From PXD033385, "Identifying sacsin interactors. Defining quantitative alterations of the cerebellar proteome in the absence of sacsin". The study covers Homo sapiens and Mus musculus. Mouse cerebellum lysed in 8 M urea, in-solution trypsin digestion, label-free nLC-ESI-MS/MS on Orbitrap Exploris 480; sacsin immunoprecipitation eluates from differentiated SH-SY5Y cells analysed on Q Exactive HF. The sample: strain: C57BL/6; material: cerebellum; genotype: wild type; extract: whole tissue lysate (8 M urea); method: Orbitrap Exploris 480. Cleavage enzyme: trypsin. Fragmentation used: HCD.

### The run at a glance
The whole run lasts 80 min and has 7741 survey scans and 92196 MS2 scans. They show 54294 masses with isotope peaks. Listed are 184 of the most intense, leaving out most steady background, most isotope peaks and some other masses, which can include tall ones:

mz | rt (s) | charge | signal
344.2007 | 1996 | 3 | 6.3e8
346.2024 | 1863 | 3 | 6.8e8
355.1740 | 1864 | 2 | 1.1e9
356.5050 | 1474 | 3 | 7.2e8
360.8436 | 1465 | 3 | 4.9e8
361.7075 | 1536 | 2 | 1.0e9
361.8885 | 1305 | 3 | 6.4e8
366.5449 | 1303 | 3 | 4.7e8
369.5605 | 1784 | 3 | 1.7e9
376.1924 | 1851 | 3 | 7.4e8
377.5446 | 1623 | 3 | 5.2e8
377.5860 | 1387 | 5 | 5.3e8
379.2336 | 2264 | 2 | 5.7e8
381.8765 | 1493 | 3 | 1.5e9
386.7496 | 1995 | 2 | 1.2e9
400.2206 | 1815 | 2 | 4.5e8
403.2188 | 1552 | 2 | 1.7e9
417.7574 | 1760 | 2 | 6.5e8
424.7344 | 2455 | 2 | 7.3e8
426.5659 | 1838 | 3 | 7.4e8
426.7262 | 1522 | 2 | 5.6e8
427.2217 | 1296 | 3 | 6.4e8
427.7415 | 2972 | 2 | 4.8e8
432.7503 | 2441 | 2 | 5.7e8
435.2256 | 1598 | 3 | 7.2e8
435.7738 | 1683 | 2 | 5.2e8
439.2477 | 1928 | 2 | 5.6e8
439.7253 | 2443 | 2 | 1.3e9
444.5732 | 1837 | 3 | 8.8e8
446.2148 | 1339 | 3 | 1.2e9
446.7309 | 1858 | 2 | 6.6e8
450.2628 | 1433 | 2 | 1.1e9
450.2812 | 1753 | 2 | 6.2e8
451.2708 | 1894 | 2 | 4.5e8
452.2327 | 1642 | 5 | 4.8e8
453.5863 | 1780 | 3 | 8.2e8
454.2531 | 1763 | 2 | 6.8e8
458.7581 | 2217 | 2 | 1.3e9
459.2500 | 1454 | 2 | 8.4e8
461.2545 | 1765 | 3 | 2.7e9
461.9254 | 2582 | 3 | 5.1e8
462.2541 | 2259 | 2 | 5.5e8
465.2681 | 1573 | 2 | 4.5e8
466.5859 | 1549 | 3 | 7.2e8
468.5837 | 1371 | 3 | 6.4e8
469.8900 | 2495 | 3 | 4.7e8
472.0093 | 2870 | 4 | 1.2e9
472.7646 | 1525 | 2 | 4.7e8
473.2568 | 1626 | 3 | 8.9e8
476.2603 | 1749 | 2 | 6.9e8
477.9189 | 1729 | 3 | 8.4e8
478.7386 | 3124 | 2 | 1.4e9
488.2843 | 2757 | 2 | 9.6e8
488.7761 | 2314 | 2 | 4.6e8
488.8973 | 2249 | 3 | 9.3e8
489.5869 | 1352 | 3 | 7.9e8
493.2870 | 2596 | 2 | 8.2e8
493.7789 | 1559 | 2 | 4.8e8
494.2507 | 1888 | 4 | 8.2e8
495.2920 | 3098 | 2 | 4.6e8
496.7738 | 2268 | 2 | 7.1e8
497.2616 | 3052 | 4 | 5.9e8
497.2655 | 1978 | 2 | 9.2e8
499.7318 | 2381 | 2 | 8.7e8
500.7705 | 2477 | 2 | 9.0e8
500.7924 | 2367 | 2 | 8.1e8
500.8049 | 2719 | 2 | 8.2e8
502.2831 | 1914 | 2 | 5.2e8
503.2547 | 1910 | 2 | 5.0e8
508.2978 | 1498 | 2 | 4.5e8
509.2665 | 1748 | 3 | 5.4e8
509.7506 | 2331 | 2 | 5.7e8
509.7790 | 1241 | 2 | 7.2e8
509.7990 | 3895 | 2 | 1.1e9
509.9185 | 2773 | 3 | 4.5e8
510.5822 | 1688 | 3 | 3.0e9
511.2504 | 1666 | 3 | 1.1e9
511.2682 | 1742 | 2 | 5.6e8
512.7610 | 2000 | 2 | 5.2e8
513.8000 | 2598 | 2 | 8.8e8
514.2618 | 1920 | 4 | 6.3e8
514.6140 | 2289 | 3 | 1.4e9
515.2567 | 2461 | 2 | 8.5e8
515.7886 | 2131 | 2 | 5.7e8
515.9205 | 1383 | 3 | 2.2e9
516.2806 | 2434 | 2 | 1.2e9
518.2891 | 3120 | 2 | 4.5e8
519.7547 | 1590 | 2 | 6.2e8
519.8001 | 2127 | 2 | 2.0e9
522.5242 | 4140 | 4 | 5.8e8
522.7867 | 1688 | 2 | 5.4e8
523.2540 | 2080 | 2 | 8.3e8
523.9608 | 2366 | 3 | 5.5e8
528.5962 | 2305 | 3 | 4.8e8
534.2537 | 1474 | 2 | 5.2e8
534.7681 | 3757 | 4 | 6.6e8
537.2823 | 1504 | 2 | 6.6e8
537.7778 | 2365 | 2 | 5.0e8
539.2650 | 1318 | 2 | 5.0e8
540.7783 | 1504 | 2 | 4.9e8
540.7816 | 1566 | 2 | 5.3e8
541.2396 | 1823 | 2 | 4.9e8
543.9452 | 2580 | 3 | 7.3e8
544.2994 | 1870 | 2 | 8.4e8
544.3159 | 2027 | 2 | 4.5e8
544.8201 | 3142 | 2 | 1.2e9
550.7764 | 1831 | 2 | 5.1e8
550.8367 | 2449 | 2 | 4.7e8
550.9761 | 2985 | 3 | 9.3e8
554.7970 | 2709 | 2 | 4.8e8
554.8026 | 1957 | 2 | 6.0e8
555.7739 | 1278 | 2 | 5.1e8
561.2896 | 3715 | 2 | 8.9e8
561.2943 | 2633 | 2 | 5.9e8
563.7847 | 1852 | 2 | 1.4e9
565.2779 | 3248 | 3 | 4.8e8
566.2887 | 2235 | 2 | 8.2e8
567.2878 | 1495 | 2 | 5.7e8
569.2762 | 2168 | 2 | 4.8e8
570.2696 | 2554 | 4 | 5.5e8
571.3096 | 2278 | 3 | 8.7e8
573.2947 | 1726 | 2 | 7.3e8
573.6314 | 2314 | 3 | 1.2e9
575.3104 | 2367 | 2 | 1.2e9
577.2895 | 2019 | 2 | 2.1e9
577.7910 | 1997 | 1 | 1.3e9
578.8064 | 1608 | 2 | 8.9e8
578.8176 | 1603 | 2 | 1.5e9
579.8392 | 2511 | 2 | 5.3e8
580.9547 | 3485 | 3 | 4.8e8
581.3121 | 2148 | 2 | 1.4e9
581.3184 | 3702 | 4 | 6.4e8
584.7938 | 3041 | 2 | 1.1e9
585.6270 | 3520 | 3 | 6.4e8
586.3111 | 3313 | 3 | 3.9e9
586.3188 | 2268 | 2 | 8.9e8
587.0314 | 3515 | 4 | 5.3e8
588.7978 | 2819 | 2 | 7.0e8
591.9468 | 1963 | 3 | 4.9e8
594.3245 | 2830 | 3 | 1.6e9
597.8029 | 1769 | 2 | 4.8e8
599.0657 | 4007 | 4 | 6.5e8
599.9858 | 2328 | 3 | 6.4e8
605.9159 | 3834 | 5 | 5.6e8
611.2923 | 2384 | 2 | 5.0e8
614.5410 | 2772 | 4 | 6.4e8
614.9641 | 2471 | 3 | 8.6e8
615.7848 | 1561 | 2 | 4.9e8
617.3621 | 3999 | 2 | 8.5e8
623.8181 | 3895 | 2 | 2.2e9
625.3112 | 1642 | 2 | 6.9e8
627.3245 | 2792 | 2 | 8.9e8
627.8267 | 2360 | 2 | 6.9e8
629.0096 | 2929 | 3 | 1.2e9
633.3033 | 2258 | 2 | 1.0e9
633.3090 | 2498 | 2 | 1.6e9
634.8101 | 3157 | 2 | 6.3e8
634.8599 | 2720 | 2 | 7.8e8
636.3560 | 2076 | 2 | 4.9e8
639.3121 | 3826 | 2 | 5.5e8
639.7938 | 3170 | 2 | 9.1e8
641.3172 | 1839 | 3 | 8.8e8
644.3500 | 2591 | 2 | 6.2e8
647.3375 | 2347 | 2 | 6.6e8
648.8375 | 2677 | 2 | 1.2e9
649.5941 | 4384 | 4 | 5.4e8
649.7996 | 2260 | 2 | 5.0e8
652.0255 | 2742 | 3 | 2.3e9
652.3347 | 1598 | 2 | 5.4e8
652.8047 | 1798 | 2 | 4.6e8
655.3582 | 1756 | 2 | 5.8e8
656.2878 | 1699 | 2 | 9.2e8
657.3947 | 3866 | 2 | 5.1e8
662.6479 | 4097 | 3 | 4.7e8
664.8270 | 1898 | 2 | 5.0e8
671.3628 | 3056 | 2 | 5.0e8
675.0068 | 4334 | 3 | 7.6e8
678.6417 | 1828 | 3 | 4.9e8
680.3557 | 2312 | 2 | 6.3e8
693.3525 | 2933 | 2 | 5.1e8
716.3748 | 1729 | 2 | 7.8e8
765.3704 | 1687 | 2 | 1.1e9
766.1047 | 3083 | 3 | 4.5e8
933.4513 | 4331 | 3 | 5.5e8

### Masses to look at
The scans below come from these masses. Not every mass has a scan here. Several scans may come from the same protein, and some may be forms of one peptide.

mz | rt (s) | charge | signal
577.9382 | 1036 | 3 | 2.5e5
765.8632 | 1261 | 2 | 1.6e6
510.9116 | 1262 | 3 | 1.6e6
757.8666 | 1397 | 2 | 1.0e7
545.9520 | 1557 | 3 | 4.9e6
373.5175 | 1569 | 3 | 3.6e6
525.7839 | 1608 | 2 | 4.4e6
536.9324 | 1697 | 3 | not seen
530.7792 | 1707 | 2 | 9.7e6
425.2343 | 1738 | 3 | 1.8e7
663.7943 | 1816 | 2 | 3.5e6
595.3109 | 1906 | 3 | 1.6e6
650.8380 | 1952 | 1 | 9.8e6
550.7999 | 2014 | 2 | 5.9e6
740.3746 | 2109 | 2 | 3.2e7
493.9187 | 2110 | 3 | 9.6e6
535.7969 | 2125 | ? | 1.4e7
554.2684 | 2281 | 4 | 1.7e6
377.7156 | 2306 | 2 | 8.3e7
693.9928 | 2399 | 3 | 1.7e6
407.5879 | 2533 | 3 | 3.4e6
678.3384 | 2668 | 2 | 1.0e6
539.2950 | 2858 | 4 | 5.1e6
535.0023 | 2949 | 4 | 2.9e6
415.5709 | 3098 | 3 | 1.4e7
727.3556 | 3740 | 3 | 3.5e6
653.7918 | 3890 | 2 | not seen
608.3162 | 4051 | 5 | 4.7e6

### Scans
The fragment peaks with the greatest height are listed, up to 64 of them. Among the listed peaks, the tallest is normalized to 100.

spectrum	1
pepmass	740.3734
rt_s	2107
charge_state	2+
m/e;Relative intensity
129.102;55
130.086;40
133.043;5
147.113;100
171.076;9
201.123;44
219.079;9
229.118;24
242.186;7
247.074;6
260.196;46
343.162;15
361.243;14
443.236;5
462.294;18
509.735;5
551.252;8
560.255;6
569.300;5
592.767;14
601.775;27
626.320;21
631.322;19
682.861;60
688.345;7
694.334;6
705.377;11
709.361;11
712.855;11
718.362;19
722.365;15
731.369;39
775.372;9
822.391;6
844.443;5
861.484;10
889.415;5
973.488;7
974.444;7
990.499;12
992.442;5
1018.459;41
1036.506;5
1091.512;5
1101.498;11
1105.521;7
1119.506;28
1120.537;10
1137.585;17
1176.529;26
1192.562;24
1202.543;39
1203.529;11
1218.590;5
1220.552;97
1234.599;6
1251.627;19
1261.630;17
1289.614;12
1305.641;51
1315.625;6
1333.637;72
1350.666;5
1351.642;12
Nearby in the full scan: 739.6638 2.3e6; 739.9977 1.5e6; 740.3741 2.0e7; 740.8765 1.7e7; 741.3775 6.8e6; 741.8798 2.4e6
Explained peaks: 147.113 is y1, 260.196 is y2, 361.243 is y3, 462.294 is y4, 705.377 is y7, 861.484 is y8, 1137.585 is y10, 569.300 is y10^2+, 1251.627 is y11, 626.320 is y11^2+, 682.861 is y12^2+, 229.118 is b2, 343.162 is b3, 775.372 is b6, 889.415 is b8, 1018.459 is b9, 509.735 is b9^2+, 1119.506 is b10, 560.255 is b10^2+, 1220.552 is b11, 1333.637 is b12, 129.102 is y1-18, 130.086 is y1-17, 242.186 is y2-18, 688.345 is y7-17, 844.443 is y8-17, 973.488 is y9-17, 1234.599 is y11-17, 1101.498 is b10-18, 551.252 is b10-18^2+, 1202.543 is b11-18, 1203.529 is b11-17, 601.775 is b11-18^2+, 1315.625 is b12-18, 201.123 is a2, 1091.512 is a10, 1192.562 is a11, 1305.641 is a12, 731.369 is parent-18^2+
Candidates:
  DLNFERGGETTLK - 99%
Protein: Protein NDRG2 (Ndrg2, Q9QYG0)

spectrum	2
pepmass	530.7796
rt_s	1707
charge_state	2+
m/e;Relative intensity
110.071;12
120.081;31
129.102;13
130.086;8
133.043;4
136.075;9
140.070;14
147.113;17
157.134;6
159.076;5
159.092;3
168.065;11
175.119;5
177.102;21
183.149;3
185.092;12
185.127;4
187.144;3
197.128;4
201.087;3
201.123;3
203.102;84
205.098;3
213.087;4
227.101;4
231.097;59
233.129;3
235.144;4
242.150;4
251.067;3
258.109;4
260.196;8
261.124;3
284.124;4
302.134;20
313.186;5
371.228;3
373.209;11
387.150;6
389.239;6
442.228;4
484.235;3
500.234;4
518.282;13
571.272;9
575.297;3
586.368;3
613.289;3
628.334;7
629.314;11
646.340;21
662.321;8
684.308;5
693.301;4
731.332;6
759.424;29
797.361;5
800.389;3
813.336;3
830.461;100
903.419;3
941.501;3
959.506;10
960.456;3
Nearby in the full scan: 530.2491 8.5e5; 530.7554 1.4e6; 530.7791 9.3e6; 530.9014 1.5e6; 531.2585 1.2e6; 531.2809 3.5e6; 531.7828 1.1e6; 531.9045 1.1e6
Explained peaks: 147.113 is y1, 260.196 is y2, 389.239 is y3, 518.282 is y4, 646.340 is y5, 759.424 is y6, 830.461 is y7, 959.506 is y8, 231.097 is b2, 302.134 is b3, 129.102 is y1-18, 130.086 is y1-17, 371.228 is y3-18, 628.334 is y5-18, 629.314 is y5-17, 941.501 is y8-18, 213.087 is b2-18, 284.124 is b3-18, 203.102 is a2, 157.134 is internal-AL-28, 185.127 is internal-AL, 201.087 is internal-EA, 242.150 is internal-LQ, 258.109 is internal-QE, 313.186 is internal-ALQ, 387.150 is internal-QEE, 442.228 is internal-EALQ, 500.234 is internal-LQEE
Candidates:
  TEALQEELK - 99%
Protein: Microtubule cross-linking factor 3 (Mtcl3, Q6NZL0)

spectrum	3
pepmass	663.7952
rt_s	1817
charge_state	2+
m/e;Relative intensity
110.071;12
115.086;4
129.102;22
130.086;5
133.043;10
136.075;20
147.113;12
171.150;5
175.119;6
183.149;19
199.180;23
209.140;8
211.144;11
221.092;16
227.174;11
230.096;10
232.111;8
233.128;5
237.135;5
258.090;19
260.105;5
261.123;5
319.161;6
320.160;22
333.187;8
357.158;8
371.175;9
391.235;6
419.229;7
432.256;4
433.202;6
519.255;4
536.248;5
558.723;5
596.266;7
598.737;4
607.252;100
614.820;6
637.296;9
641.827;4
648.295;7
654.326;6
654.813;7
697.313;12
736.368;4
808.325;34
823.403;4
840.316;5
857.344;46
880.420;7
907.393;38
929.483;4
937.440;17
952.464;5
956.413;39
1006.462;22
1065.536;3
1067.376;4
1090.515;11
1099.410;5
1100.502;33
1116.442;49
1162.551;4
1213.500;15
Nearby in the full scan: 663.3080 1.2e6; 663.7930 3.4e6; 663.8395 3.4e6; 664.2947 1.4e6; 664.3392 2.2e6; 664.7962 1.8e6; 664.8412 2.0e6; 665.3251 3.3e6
Explained peaks: 147.113 is y1, 319.161 is y3, 433.202 is y4, 596.266 is y5, 697.313 is y6, 857.344 is y7, 956.413 is y8, 1116.442 is y9, 558.723 is y9^2+, 1213.500 is y10, 607.252 is y10^2+, 211.144 is b2, 371.175 is b3, 129.102 is y1-18, 130.086 is y1-17, 840.316 is y7-17, 1099.410 is y9-17, 598.737 is y10-17^2+, 183.149 is a2, 230.096 is internal-PC(cam)-28, 232.111 is internal-C(cam)V-28, 258.090 is internal-PC(cam), 260.105 is internal-C(cam)V, 357.158 is internal-PC(cam)V, 133.043 is imm(C(cam)), 136.075 is imm(Y)
Candidates:
  LPC(cam)VC(cam)TYNGDK - 99%
Protein: Striatin-3 (Strn3, Q9ERG2)

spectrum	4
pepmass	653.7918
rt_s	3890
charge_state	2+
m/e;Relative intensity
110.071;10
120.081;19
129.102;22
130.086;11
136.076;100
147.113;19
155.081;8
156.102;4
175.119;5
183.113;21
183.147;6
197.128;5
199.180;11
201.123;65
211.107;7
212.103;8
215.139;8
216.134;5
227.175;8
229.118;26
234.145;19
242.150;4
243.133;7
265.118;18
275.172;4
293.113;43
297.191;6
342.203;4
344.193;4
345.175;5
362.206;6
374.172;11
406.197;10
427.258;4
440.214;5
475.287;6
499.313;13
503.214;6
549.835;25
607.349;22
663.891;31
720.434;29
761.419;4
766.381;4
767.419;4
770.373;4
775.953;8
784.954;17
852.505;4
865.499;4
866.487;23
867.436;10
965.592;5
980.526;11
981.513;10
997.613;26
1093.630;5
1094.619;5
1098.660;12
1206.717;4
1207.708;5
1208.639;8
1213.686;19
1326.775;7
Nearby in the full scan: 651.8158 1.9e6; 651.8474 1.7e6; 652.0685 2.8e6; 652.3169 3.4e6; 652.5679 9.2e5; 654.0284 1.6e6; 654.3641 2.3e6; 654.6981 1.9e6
Explained peaks: none
Candidates: unassigned
Some peaks fit a peptide that may have been co-isolated: EVYELLDTPGRVLLQSK, 3+, precursor 654.03. Ions: 147.113 is y1, 229.118 is b2, 234.145 is y2, 362.206 is y3, 475.287 is y4, 997.613 is y9, 1098.660 is y10, 1213.686 is y11, 1326.775 is y12

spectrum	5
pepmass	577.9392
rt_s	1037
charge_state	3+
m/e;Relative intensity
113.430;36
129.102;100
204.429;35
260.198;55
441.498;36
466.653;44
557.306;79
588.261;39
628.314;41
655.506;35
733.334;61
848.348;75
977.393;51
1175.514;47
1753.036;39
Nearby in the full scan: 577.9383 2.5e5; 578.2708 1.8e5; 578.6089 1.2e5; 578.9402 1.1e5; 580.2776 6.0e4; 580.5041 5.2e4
Explained peaks: 260.198 is y2, 733.334 is y6, 848.348 is y7, 977.393 is y8, 1175.514 is y10, 588.261 is y10^2+, 557.306 is b5, 129.102 is y1-18
Candidates:
  KAQQTPTEDDNEDLK - 90%
Protein: Microtubule cross-linking factor 3 (Mtcl3, Q6NZL0)

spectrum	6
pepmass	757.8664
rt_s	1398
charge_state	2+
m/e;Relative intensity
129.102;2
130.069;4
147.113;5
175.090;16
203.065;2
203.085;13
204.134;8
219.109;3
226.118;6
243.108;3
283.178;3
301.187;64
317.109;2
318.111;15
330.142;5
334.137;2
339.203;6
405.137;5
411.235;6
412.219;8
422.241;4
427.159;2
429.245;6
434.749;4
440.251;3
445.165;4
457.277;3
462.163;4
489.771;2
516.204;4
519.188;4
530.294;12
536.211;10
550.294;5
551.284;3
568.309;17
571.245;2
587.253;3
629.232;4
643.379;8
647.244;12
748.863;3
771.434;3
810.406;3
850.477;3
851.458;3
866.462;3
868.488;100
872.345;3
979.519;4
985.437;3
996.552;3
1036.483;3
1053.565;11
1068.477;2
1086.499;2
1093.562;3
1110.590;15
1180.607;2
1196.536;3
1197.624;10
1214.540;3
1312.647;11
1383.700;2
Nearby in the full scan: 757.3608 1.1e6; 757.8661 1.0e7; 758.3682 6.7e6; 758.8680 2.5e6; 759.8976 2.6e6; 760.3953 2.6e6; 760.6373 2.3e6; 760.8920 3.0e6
Explained peaks: 147.113 is y1, 204.134 is y2, 301.187 is y3, 429.245 is y4, 530.294 is y5, 643.379 is y6, 771.434 is y7, 868.488 is y8, 434.749 is y8^2+, 996.552 is y9, 1053.565 is y10, 1110.590 is y11, 1197.624 is y12, 1312.647 is y13, 1383.700 is y14, 203.085 is b2, 318.111 is b3, 405.137 is b4, 462.163 is b5, 519.188 is b6, 647.244 is b7, 872.345 is b9, 985.437 is b10, 1086.499 is b11, 1214.540 is b12, 129.102 is y1-18, 283.178 is y3-18, 411.235 is y4-18, 412.219 is y4-17, 850.477 is y8-18, 851.458 is y8-17, 979.519 is y9-17, 489.771 is y9-18^2+, 1093.562 is y11-17, 1180.607 is y12-17, 629.232 is b7-18, 1068.477 is b11-18, 1196.536 is b12-18, 175.090 is a2, 748.863 is parent-18^2+, 203.065 is internal-DS, 226.118 is internal-QP, 243.108 is internal-GGQ, 317.109 is internal-DSGG, 330.142 is internal-SGGQ, 339.203 is internal-PQL, 440.251 is internal-PQLT, 568.309 is internal-PQLTQ
Candidates:
  MADSGGQPQLTQPGK - 99%
Protein: Protein NDRG2 (Ndrg2, Q9QYG0)

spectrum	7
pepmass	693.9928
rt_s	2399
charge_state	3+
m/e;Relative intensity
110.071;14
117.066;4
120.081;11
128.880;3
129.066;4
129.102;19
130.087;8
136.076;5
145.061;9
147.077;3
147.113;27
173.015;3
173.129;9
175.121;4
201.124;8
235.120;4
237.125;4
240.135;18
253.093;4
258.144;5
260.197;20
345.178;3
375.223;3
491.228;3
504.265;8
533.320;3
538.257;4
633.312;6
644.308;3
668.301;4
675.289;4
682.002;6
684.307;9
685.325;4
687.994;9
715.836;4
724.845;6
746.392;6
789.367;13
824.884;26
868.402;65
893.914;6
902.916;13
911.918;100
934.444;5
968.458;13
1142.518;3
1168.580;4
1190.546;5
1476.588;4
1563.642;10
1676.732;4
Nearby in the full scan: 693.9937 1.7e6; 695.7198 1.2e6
Explained peaks: 147.113 is y1, 260.197 is y2, 375.223 is y3, 504.265 is y4, 633.312 is y5, 746.392 is y6, 724.845 is y13^2+, 789.367 is y14^2+, 824.884 is y15^2+, 868.402 is y16^2+, 911.918 is y17^2+, 968.458 is y18^2+, 145.061 is b2, 258.144 is b3, 345.178 is b4, 129.102 is y1-18, 130.087 is y1-17, 902.916 is y17-18^2+, 240.135 is b3-18, 117.066 is a2, 687.994 is parent-18^3+, 173.129 is internal-SL-28, 201.124 is internal-SL
Candidates:
  GSLSSAEDRGDASTLEEDLK - 99%
Protein: Triacylglycerol hydrolase DDHD2 (Ddhd2, Q80Y98)

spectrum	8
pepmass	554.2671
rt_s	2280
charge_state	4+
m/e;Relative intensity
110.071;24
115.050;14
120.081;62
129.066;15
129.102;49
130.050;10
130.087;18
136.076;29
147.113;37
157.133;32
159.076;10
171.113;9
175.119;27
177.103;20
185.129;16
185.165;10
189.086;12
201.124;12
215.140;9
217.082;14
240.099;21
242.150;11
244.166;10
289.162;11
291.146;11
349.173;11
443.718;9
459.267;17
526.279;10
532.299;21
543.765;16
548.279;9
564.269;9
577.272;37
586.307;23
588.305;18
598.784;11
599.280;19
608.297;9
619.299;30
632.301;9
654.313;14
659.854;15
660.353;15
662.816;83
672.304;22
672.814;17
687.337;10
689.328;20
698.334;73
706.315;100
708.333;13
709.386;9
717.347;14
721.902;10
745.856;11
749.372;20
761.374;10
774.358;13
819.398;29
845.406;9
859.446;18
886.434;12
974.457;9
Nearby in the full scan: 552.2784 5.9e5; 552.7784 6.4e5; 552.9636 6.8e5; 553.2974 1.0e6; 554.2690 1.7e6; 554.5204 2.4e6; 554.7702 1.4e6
Explained peaks: 147.113 is y1, 349.173 is y3, 619.299 is y12^2+, 662.816 is y13^2+, 698.334 is y14^2+, 577.272 is b5, 706.315 is b6, 819.398 is b7, 129.102 is y1-18, 130.087 is y1-17, 689.328 is y14-18^2+, 115.050 is internal-GG, 129.066 is internal-GA, 157.133 is internal-IA-28, 159.076 is internal-AS, 185.129 is internal-IA, 120.081 is imm(F)
Candidates:
  GRTFDEIASGFRQGGASQSDK - 90%
Protein: Solute carrier family 2, facilitated glucose transporter member 1 (Slc2a1, P17809)

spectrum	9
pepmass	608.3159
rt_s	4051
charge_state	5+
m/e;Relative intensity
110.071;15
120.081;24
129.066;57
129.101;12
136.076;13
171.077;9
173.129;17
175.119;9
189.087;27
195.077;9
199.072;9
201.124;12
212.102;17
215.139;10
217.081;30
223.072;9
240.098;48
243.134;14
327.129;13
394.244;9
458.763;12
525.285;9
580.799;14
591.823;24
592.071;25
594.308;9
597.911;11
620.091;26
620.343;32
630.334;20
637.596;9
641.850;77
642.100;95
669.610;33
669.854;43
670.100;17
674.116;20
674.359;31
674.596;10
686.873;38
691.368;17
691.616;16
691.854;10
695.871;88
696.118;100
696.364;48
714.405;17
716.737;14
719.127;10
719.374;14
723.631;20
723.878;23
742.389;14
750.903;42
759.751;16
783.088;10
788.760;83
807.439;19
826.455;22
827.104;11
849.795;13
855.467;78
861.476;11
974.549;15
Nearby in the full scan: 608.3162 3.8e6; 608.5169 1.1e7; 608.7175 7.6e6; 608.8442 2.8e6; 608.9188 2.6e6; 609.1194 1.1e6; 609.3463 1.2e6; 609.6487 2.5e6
Explained peaks: 175.119 is y1, 394.244 is y6^2+, 458.763 is y7^2+, 580.799 is y9^2+, 630.334 is y10^2+, 686.873 is y11^2+, 750.903 is y12^2+, 807.439 is y13^2+, 716.737 is y17^3+, 759.751 is y18^3+, 788.760 is y19^3+, 826.455 is y20^3+, 855.467 is y21^3+, 742.389 is y12-17^2+, 240.098 is b2-18, 327.129 is b3-18, 110.071 is imm(H)
Candidates:
  EQSESLSELRQHLQLVEDETELLRR - 99%
Protein: Microtubule cross-linking factor 3 (Mtcl3, Q6NZL0)

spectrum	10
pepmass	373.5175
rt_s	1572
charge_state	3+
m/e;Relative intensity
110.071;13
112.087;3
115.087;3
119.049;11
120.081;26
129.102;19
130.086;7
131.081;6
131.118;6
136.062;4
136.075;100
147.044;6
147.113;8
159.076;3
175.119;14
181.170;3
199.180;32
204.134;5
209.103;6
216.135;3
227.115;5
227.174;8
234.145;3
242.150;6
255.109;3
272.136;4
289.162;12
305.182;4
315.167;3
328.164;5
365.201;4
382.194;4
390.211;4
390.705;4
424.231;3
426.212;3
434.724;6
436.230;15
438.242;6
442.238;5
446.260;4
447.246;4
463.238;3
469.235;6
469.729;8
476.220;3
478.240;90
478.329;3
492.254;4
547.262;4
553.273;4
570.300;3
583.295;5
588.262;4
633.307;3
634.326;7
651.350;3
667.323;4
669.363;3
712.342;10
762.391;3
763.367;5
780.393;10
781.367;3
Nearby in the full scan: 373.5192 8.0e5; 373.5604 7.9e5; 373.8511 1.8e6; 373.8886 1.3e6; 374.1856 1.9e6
Explained peaks: 175.119 is y1, 289.162 is y2, 436.230 is y3, 583.295 is y4, 712.342 is y5, 434.724 is y6^2+, 478.240 is y7^2+, 272.136 is y2-17, 426.212 is y6-17^2+, 469.235 is y7-18^2+, 469.729 is y7-17^2+, 112.087 is imm(R-17), 120.081 is imm(F), 136.075 is imm(Y)
Candidates:
  YSREFFNR - 99%
Protein: SRSF protein kinase 2 (Srpk2, O54781) (or a close relative)

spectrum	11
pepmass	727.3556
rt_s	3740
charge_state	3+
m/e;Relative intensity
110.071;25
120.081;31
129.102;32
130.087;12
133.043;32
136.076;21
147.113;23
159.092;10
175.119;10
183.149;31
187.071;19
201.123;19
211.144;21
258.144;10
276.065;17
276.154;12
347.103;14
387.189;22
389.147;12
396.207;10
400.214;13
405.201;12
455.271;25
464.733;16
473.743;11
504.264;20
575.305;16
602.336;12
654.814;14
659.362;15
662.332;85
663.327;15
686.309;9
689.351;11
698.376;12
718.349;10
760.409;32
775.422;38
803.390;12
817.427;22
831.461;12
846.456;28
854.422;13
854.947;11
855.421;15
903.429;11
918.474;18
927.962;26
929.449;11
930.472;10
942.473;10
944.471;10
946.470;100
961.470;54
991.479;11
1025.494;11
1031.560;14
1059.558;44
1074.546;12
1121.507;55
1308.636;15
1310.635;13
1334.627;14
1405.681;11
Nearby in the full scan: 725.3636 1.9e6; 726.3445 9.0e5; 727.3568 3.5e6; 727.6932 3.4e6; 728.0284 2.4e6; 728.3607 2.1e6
Explained peaks: 147.113 is y1, 276.154 is y2, 405.201 is y3, 504.264 is y4, 575.305 is y5, 662.332 is y6, 775.422 is y7, 846.456 is y8, 961.470 is y9, 1121.507 is y10, 455.271 is b4, 602.336 is b5, 659.362 is b6, 760.409 is b7, 817.427 is b8, 946.470 is b9, 473.743 is b9^2+, 1059.558 is b10, 1334.627 is b12, 803.390 is b15^2+, 129.102 is y1-18, 130.087 is y1-17, 258.144 is y2-18, 387.189 is y3-18, 944.471 is y9-17, 400.214 is b8-18^2+, 929.449 is b9-17, 464.733 is b9-18^2+, 918.474 is a9, 1031.560 is a10, 187.071 is internal-GE, 201.123 is internal-IS, 276.065 is internal-C(cam)D, 347.103 is internal-C(cam)DA, 389.147 is internal-LC(cam)D, 120.081 is imm(F), 133.043 is imm(C(cam))
Candidates:
  RAVQFGTGELC(cam)DAISAVEEK - 99%
Protein: KIF-binding protein (Kifbp, Q6ZPU9)

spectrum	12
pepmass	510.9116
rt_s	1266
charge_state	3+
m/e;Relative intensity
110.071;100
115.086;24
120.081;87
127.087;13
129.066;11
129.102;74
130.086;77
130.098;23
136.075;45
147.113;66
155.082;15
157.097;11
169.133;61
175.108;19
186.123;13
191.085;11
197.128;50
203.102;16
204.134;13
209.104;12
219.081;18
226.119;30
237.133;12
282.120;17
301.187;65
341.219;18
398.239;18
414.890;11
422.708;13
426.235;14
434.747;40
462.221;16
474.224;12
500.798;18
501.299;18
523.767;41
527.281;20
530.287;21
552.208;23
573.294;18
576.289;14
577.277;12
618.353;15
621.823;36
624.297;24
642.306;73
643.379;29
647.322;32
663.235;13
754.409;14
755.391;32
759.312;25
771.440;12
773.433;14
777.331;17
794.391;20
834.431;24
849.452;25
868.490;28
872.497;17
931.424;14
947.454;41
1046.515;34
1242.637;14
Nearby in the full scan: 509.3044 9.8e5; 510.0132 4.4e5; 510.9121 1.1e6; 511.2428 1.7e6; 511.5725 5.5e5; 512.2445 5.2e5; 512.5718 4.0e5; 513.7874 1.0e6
Relative to scan 6, the neutral mass is about 15.99 Da heavier. The peaks in common include that scan's y1, y2, y3, y5, y6, y7, y8 and y8^2+. Shifted by that mass: scan 6's b2 to 219.081, b7 to 663.235.
Explained peaks: 147.113 is y1, 204.134 is y2, 301.187 is y3, 530.287 is y5, 643.379 is y6, 771.440 is y7, 868.490 is y8, 434.747 is y8^2+, 527.281 is y10^2+, 219.081 is b2, 663.235 is b7, 129.102 is y1-18, 130.086 is y1-17, 186.123 is y2-18, 754.409 is y7-17, 426.235 is y8-17^2+, 155.082 is b2-64, 191.085 is a2
Candidates:
  M(ox)ADSGGQPQLTQPGK - 99%
Protein: Protein NDRG2 (Ndrg2, Q9QYG0)

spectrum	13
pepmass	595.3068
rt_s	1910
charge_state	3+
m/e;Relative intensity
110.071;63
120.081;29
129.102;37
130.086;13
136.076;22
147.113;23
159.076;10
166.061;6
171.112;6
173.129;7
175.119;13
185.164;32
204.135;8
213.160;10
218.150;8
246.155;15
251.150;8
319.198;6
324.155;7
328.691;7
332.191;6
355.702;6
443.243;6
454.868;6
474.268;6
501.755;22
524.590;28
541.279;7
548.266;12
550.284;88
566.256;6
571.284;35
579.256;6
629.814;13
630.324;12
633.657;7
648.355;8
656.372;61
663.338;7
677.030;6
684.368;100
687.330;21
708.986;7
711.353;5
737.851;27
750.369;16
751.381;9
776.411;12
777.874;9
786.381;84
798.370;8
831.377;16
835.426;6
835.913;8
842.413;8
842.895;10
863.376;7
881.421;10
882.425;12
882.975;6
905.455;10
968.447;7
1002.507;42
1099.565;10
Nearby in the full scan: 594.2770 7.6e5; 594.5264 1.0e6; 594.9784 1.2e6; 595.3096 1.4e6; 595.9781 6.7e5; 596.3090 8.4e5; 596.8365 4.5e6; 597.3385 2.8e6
Explained peaks: 175.119 is y1, 474.268 is y4, 355.702 is y6^2+, 629.814 is y11^2+, 687.330 is y12^2+, 737.851 is y13^2+, 786.381 is y14^2+, 524.590 is y14^3+, 835.913 is y15^2+, 213.160 is b2, 777.874 is y14-17^2+, 185.164 is a2, 110.071 is imm(H), 136.076 is imm(Y)
Candidates:
  IVPTDGGRYDVHLGER - 99%
Protein: Triacylglycerol hydrolase DDHD2 (Ddhd2, Q80Y98)

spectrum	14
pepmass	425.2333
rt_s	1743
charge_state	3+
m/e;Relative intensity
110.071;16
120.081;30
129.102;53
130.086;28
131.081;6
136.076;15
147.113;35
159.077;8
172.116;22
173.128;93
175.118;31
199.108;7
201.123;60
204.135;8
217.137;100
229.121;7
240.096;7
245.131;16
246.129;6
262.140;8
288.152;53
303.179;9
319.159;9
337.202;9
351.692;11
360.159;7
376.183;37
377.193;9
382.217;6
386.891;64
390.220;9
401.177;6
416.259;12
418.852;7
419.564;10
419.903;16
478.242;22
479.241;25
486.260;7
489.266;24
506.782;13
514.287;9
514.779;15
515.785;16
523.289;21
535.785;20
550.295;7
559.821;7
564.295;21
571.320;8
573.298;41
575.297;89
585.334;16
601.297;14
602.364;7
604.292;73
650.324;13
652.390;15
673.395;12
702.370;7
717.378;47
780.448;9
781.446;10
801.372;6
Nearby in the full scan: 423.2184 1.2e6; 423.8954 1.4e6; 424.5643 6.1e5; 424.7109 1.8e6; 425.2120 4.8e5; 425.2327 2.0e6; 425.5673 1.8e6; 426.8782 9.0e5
Explained peaks: 147.113 is y1, 204.135 is y2, 602.364 is y5, 673.395 is y6, 337.202 is y6^2+, 523.289 is y9^2+, 386.891 is y10^3+, 229.121 is b2, 601.297 is b5, 801.372 is b7, 479.241 is b8^2+, 535.785 is b9^2+, 564.295 is b10^2+, 129.102 is y1-18, 130.086 is y1-17, 585.334 is y5-17, 514.287 is y9-18^2+, 514.779 is y9-17^2+, 571.320 is y10-17^2+, 201.123 is a2, 573.298 is a5, 419.564 is parent-17^3+
Candidates:
  DIRSEAERLGK - 99%
Protein: Microtubule cross-linking factor 3 (Mtcl3, Q6NZL0)

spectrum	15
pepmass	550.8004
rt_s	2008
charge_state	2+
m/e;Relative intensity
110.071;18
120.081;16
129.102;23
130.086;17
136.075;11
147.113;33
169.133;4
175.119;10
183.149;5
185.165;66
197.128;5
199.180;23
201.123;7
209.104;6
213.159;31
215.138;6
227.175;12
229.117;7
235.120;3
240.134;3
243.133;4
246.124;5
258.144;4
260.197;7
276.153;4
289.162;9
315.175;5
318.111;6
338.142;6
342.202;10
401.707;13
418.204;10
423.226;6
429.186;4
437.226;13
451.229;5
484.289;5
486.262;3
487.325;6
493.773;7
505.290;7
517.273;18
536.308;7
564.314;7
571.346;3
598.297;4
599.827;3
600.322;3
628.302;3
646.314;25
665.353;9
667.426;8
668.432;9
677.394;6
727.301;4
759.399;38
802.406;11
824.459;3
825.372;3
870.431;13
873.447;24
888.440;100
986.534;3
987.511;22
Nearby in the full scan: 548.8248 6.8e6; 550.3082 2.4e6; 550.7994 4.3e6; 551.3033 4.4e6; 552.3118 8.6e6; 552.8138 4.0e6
Explained peaks: 175.119 is y1, 289.162 is y2, 418.204 is y3, 517.273 is y4, 646.314 is y5, 759.399 is y6, 888.440 is y7, 987.511 is y8, 213.159 is b2, 342.202 is b3, 628.302 is y5-18, 870.431 is y7-18, 185.165 is a2, 201.123 is internal-VE-28, 215.138 is internal-EL-28, 229.117 is internal-VE, 243.133 is internal-EL
Candidates:
  IVELEVENR - 99%
Protein: Microtubule cross-linking factor 3 (Mtcl3, Q6NZL0) (or a close relative)

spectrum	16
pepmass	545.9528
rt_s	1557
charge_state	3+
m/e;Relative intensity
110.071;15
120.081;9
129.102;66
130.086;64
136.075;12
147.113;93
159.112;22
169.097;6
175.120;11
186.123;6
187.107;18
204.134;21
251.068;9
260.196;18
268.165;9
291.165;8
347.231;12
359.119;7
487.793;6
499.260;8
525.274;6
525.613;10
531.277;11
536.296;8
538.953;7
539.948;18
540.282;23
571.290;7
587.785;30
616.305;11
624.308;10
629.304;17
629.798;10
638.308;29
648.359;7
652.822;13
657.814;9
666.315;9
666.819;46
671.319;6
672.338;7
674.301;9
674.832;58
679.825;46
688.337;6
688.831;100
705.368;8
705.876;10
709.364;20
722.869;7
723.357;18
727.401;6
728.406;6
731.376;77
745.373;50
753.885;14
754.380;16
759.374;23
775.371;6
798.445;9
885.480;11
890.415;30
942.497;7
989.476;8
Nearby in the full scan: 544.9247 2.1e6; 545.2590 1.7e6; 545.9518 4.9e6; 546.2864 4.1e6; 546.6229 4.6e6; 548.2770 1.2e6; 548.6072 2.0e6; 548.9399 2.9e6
Relative to scan 1, the neutral mass is about 156.10 Da heavier. Shared peaks include scan 1's y1, y2 and y7. Shifted by that mass, divided by the ion's charge: that scan's b3 to 499.260 (b4 here), b9^2+ to 587.785 (b10^2+ here), b10^2+ to 638.308 (b11^2+ here).
Explained peaks: 147.113 is y1, 260.196 is y2, 648.359 is y6, 705.368 is y7, 499.260 is b4, 775.371 is b6, 587.785 is b10^2+, 638.308 is b11^2+, 688.831 is b12^2+, 745.373 is b13^2+, 129.102 is y1-18, 130.086 is y1-17, 731.376 is y13-18^2+, 629.304 is b5-17, 629.798 is b11-17^2+, 679.825 is b12-18^2+, 539.948 is parent-18^3+, 540.282 is parent-17^3+, 120.081 is imm(F)
Candidates:
  RDLNFERGGETTLK - 99%
Protein: Protein NDRG2 (Ndrg2, Q9QYG0)
Probable second peptide in the scan: VSVDENVMSTHSTAR, 3+, precursor 544.93. Ions: 175.120 is y1, 187.107 is b2, 571.290 is y5, 672.338 is y6, 759.374 is y7, 890.415 is y8, 989.476 is y9

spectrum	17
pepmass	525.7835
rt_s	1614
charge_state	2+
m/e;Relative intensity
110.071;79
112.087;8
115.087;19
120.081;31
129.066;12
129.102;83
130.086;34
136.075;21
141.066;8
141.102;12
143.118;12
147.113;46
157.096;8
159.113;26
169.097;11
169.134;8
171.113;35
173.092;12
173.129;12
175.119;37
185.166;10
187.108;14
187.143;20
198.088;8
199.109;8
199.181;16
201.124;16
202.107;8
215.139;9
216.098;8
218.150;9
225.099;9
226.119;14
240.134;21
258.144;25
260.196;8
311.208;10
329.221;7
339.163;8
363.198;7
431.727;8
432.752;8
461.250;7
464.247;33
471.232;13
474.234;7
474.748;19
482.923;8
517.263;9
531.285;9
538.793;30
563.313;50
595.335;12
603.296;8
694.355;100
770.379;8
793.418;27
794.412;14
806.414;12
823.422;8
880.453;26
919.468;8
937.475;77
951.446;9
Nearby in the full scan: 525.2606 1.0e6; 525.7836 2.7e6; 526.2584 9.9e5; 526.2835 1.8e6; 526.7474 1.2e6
Explained peaks: 175.119 is y1, 363.198 is y3, 464.247 is y4, 563.313 is y5, 694.355 is y6, 793.418 is y7, 880.453 is y8, 937.475 is y9, 171.113 is b2, 258.144 is b3, 339.163 is y6-17^2+, 431.727 is y8-18^2+, 919.468 is y9-18, 240.134 is b3-18, 143.118 is a2, 112.087 is imm(R-17)
Candidates:
  IGSVMVTTSR - 99%
Protein: Late secretory pathway protein AVL9 homolog (Avl9, Q80U56)

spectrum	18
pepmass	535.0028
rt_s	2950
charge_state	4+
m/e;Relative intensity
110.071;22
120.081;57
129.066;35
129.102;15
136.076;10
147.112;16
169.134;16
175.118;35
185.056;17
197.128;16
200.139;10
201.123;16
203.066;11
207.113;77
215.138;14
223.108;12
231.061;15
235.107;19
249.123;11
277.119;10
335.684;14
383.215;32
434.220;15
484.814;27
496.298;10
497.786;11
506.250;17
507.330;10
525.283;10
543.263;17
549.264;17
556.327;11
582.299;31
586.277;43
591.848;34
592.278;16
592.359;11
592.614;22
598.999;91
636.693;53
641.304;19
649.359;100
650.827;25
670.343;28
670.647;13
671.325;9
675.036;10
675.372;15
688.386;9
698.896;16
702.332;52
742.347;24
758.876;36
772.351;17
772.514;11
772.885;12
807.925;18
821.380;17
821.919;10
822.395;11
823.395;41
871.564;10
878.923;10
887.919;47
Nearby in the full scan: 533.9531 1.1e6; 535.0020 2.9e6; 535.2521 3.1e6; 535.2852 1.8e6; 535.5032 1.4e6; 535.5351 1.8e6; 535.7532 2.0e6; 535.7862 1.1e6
Explained peaks: 175.118 is y1, 525.283 is y8^2+, 582.299 is y9^2+, 650.827 is y10^2+, 434.220 is y10^3+, 702.332 is y11^2+, 758.876 is y12^2+, 506.250 is y12^3+, 823.395 is y13^2+, 549.264 is y13^3+, 887.919 is y14^2+, 592.278 is y14^3+, 641.304 is y15^3+, 129.066 is b2, 335.684 is y5-17^2+, 110.071 is imm(H), 120.081 is imm(F), 136.076 is imm(Y), 592.614 is y14^3+ 13C
Candidates:
  GASFEELCHNYAQDRLQR - 99%
Protein: Unconventional myosin-XVIIIa (Myo18a, Q9JMH9)

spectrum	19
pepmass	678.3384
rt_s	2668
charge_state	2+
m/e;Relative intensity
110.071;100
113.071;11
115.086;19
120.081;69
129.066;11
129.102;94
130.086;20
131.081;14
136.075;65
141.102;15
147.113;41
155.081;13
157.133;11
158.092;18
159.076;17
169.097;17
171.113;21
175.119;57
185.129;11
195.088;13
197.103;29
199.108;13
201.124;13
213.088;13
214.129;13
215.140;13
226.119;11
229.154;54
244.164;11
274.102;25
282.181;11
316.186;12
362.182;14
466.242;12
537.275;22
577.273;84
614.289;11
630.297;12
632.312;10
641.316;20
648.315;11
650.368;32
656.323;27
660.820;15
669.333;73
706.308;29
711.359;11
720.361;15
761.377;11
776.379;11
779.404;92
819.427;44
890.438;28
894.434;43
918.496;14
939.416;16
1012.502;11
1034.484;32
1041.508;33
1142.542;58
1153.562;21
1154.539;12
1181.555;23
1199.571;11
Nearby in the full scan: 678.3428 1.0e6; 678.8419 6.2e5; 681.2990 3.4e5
Explained peaks: 175.119 is y1, 466.242 is y4, 537.275 is y5, 650.368 is y6, 779.404 is y7, 894.434 is y8, 1041.508 is y9, 1142.542 is y10, 214.129 is b2, 577.273 is b5, 706.308 is b6, 890.438 is b8, 1034.484 is b10, 1181.555 is b11, 158.092 is y1-17, 362.182 is y3-17, 641.316 is y11-17^2+, 197.103 is b2-17, 1153.562 is a11, 669.333 is parent-18^2+, 131.081 is internal-AS-28, 157.133 is internal-IA-28, 159.076 is internal-AS, 185.129 is internal-IA, 120.081 is imm(F)
Candidates:
  GRTFDEIASGFR - 99%
Protein: Solute carrier family 2, facilitated glucose transporter member 1 (Slc2a1, P17809)

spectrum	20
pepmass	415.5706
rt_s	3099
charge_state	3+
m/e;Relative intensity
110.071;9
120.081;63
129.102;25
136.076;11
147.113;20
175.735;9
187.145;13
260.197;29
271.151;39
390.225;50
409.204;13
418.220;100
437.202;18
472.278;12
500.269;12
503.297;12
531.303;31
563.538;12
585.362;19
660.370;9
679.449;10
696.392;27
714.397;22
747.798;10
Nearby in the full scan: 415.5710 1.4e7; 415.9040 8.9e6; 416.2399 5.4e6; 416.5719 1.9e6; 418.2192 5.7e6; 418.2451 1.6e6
Explained peaks: 147.113 is y1, 260.197 is y2, 472.278 is y4, 585.362 is y5, 714.397 is y6, 271.151 is b2, 418.220 is b3, 531.303 is b4, 129.102 is y1-18, 696.392 is y6-18, 390.225 is a3, 120.081 is imm(F)
Candidates:
  RNFLELT(-h2o)ELK - 65%
  RNFLELTE(-h2o)LK - 25%
The doubt is over which residue is modified.
Protein: V-type proton ATPase 116 kDa subunit a 1 (Atp6v0a1, Q9Z1G4)

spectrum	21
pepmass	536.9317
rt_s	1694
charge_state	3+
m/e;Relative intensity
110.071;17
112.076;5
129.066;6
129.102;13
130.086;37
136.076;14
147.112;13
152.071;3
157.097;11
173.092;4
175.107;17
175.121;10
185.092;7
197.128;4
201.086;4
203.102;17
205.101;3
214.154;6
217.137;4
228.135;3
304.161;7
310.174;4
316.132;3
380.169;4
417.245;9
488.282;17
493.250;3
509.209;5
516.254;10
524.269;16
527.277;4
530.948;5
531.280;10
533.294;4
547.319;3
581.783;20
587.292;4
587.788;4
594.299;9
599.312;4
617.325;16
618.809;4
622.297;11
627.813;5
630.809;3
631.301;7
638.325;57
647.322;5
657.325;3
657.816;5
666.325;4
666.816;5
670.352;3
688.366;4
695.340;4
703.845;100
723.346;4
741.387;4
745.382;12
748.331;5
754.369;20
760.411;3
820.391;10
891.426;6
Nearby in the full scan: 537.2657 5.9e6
Explained peaks: 175.121 is y1, 594.299 is y5, 723.346 is y6, 820.391 is y7, 891.426 is y8, 524.269 is y9^2+, 581.783 is y10^2+, 638.325 is y11^2+, 703.845 is y12^2+, 754.369 is y13^2+, 203.102 is b2, 185.092 is b2-18, 316.132 is b3-18, 175.107 is a2, 136.076 is imm(Y)
Candidates:
  TTMLDRAPEGQAYR - 99%
Protein: Unconventional myosin-XVIIIa (Myo18a, Q9JMH9)

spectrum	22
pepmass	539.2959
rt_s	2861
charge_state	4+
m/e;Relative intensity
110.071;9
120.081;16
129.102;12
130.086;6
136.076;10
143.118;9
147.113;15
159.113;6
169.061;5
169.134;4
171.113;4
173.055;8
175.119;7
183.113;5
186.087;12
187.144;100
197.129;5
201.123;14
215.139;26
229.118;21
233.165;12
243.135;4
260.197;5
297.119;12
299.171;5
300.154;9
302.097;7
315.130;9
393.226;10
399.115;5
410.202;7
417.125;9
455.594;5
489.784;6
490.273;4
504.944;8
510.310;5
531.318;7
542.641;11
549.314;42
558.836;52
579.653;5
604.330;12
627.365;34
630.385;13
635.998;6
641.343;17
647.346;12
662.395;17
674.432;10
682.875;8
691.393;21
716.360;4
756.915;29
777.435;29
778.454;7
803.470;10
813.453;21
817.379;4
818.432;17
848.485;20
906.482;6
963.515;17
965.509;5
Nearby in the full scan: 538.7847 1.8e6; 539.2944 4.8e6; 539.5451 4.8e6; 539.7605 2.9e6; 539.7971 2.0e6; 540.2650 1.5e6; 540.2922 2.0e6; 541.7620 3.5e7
Explained peaks: 175.119 is y1, 510.310 is y10^2+, 558.836 is y11^2+, 627.365 is y12^2+, 691.393 is y13^2+, 756.915 is y14^2+, 504.944 is y14^3+, 813.453 is y15^2+, 542.641 is y15^3+, 604.330 is y17^3+, 647.346 is y18^3+, 215.139 is b2, 682.875 is y13-17^2+, 197.129 is b2-18, 187.144 is a2, 143.118 is internal-GL-28, 171.113 is internal-GL, 186.087 is internal-GQ, 243.135 is internal-LE, 297.119 is internal-EGQ-18, 299.171 is internal-GQL, 300.154 is internal-LEG, 315.130 is internal-EGQ, 110.071 is imm(H)
Candidates:
  TLEGQLMQHPGLGIPRPGPR - 90%
Protein: Unconventional myosin-XVIIIa (Myo18a, Q9JMH9)

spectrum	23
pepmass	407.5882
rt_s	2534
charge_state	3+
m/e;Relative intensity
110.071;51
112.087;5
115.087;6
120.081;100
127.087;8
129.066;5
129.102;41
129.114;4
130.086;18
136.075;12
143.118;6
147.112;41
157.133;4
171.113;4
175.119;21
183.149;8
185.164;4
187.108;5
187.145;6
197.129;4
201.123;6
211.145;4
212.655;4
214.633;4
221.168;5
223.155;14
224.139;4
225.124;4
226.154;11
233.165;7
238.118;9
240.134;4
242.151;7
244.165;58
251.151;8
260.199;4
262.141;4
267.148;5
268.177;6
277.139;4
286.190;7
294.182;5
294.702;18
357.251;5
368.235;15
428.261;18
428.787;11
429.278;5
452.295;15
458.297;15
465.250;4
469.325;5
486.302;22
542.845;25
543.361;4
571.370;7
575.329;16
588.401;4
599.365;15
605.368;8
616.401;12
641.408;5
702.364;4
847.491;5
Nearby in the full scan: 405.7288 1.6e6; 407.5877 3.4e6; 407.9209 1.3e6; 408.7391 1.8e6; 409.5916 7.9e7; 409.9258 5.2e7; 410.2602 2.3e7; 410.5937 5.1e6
Explained peaks: 147.112 is y1, 244.165 is y2, 357.251 is y3, 458.297 is y4, 605.368 is y5, 469.325 is b4, 616.401 is b5, 129.102 is y1-18, 130.086 is y1-17, 226.154 is y2-18, 294.182 is y5-18^2+, 268.177 is b2-17, 452.295 is b4-17, 599.365 is b5-17, 847.491 is b7-17, 588.401 is a5, 112.087 is imm(R-17), 120.081 is imm(F), 129.114 is imm(R)
Candidates:
  KRIAFFTLPK - 99%
Protein: Regulator of nonsense transcripts 1 (Upf1, Q9EPU0)

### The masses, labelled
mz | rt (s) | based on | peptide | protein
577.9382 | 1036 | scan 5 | KAQQTPTEDDNEDLK | Mtcl3
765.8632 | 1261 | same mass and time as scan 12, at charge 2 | M(ox)ADSGGQPQLTQPGK | Ndrg2
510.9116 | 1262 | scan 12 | M(ox)ADSGGQPQLTQPGK | Ndrg2
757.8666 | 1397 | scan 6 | MADSGGQPQLTQPGK | Ndrg2
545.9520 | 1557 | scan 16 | RDLNFERGGETTLK | Ndrg2
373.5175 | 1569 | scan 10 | YSREFFNR | Srpk2 (or a close relative)
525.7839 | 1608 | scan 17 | IGSVMVTTSR | Avl9
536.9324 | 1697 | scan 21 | TTMLDRAPEGQAYR | Myo18a
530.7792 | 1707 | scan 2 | TEALQEELK | Mtcl3
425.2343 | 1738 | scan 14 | DIRSEAERLGK | Mtcl3
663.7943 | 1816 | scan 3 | LPC(cam)VC(cam)TYNGDK | Strn3
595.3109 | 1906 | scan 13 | IVPTDGGRYDVHLGER | Ddhd2
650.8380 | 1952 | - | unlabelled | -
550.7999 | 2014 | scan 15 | IVELEVENR | Mtcl3 (or a close relative)
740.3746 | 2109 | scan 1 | DLNFERGGETTLK | Ndrg2
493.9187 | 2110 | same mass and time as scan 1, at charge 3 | DLNFERGGETTLK | Ndrg2
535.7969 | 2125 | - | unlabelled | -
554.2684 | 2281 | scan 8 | GRTFDEIASGFRQGGASQSDK | Slc2a1
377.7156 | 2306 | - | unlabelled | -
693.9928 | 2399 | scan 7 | GSLSSAEDRGDASTLEEDLK | Ddhd2
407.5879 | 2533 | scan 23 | KRIAFFTLPK | Upf1
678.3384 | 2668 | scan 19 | GRTFDEIASGFR | Slc2a1
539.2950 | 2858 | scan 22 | TLEGQLMQHPGLGIPRPGPR | Myo18a
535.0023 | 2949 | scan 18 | GASFEELCHNYAQDRLQR | Myo18a
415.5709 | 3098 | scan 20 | RNFLELT(-h2o)ELK (site uncertain) | Atp6v0a1
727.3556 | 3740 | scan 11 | RAVQFGTGELC(cam)DAISAVEEK | Kifbp
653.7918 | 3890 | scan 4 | unlabelled | -
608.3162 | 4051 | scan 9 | EQSESLSELRQHLQLVEDETELLRR | Mtcl3

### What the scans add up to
- Scans 1, 6, 12 and 16: 3 peptides of Protein NDRG2 (Ndrg2, Q9QYG0). These scans cover residues 241-254 and 288-302 of its 371 residues.
- Scans 2, 5, 9, 14 and 15: 5 peptides of Microtubule cross-linking factor 3 (Mtcl3, Q6NZL0). These scans cover residues 510-524, 603-611, 635-659, 696-704 and 815-825 of its 945 residues. 1 of the peptides could also come from a close relative.
- Scans 7 and 13: 2 peptides of Triacylglycerol hydrolase DDHD2 (Ddhd2, Q80Y98). These scans cover residues 81-96 and 376-395 of its 699 residues.
- Scans 8 and 19: 2 peptides of Solute carrier family 2, facilitated glucose transporter member 1 (Slc2a1, P17809). These scans cover residues 457-477 of its 492 residues.
- Scans 18, 21 and 22: 3 peptides of Unconventional myosin-XVIIIa (Myo18a, Q9JMH9). These scans cover residues 171-190, 238-251 and 802-819 of its 2050 residues.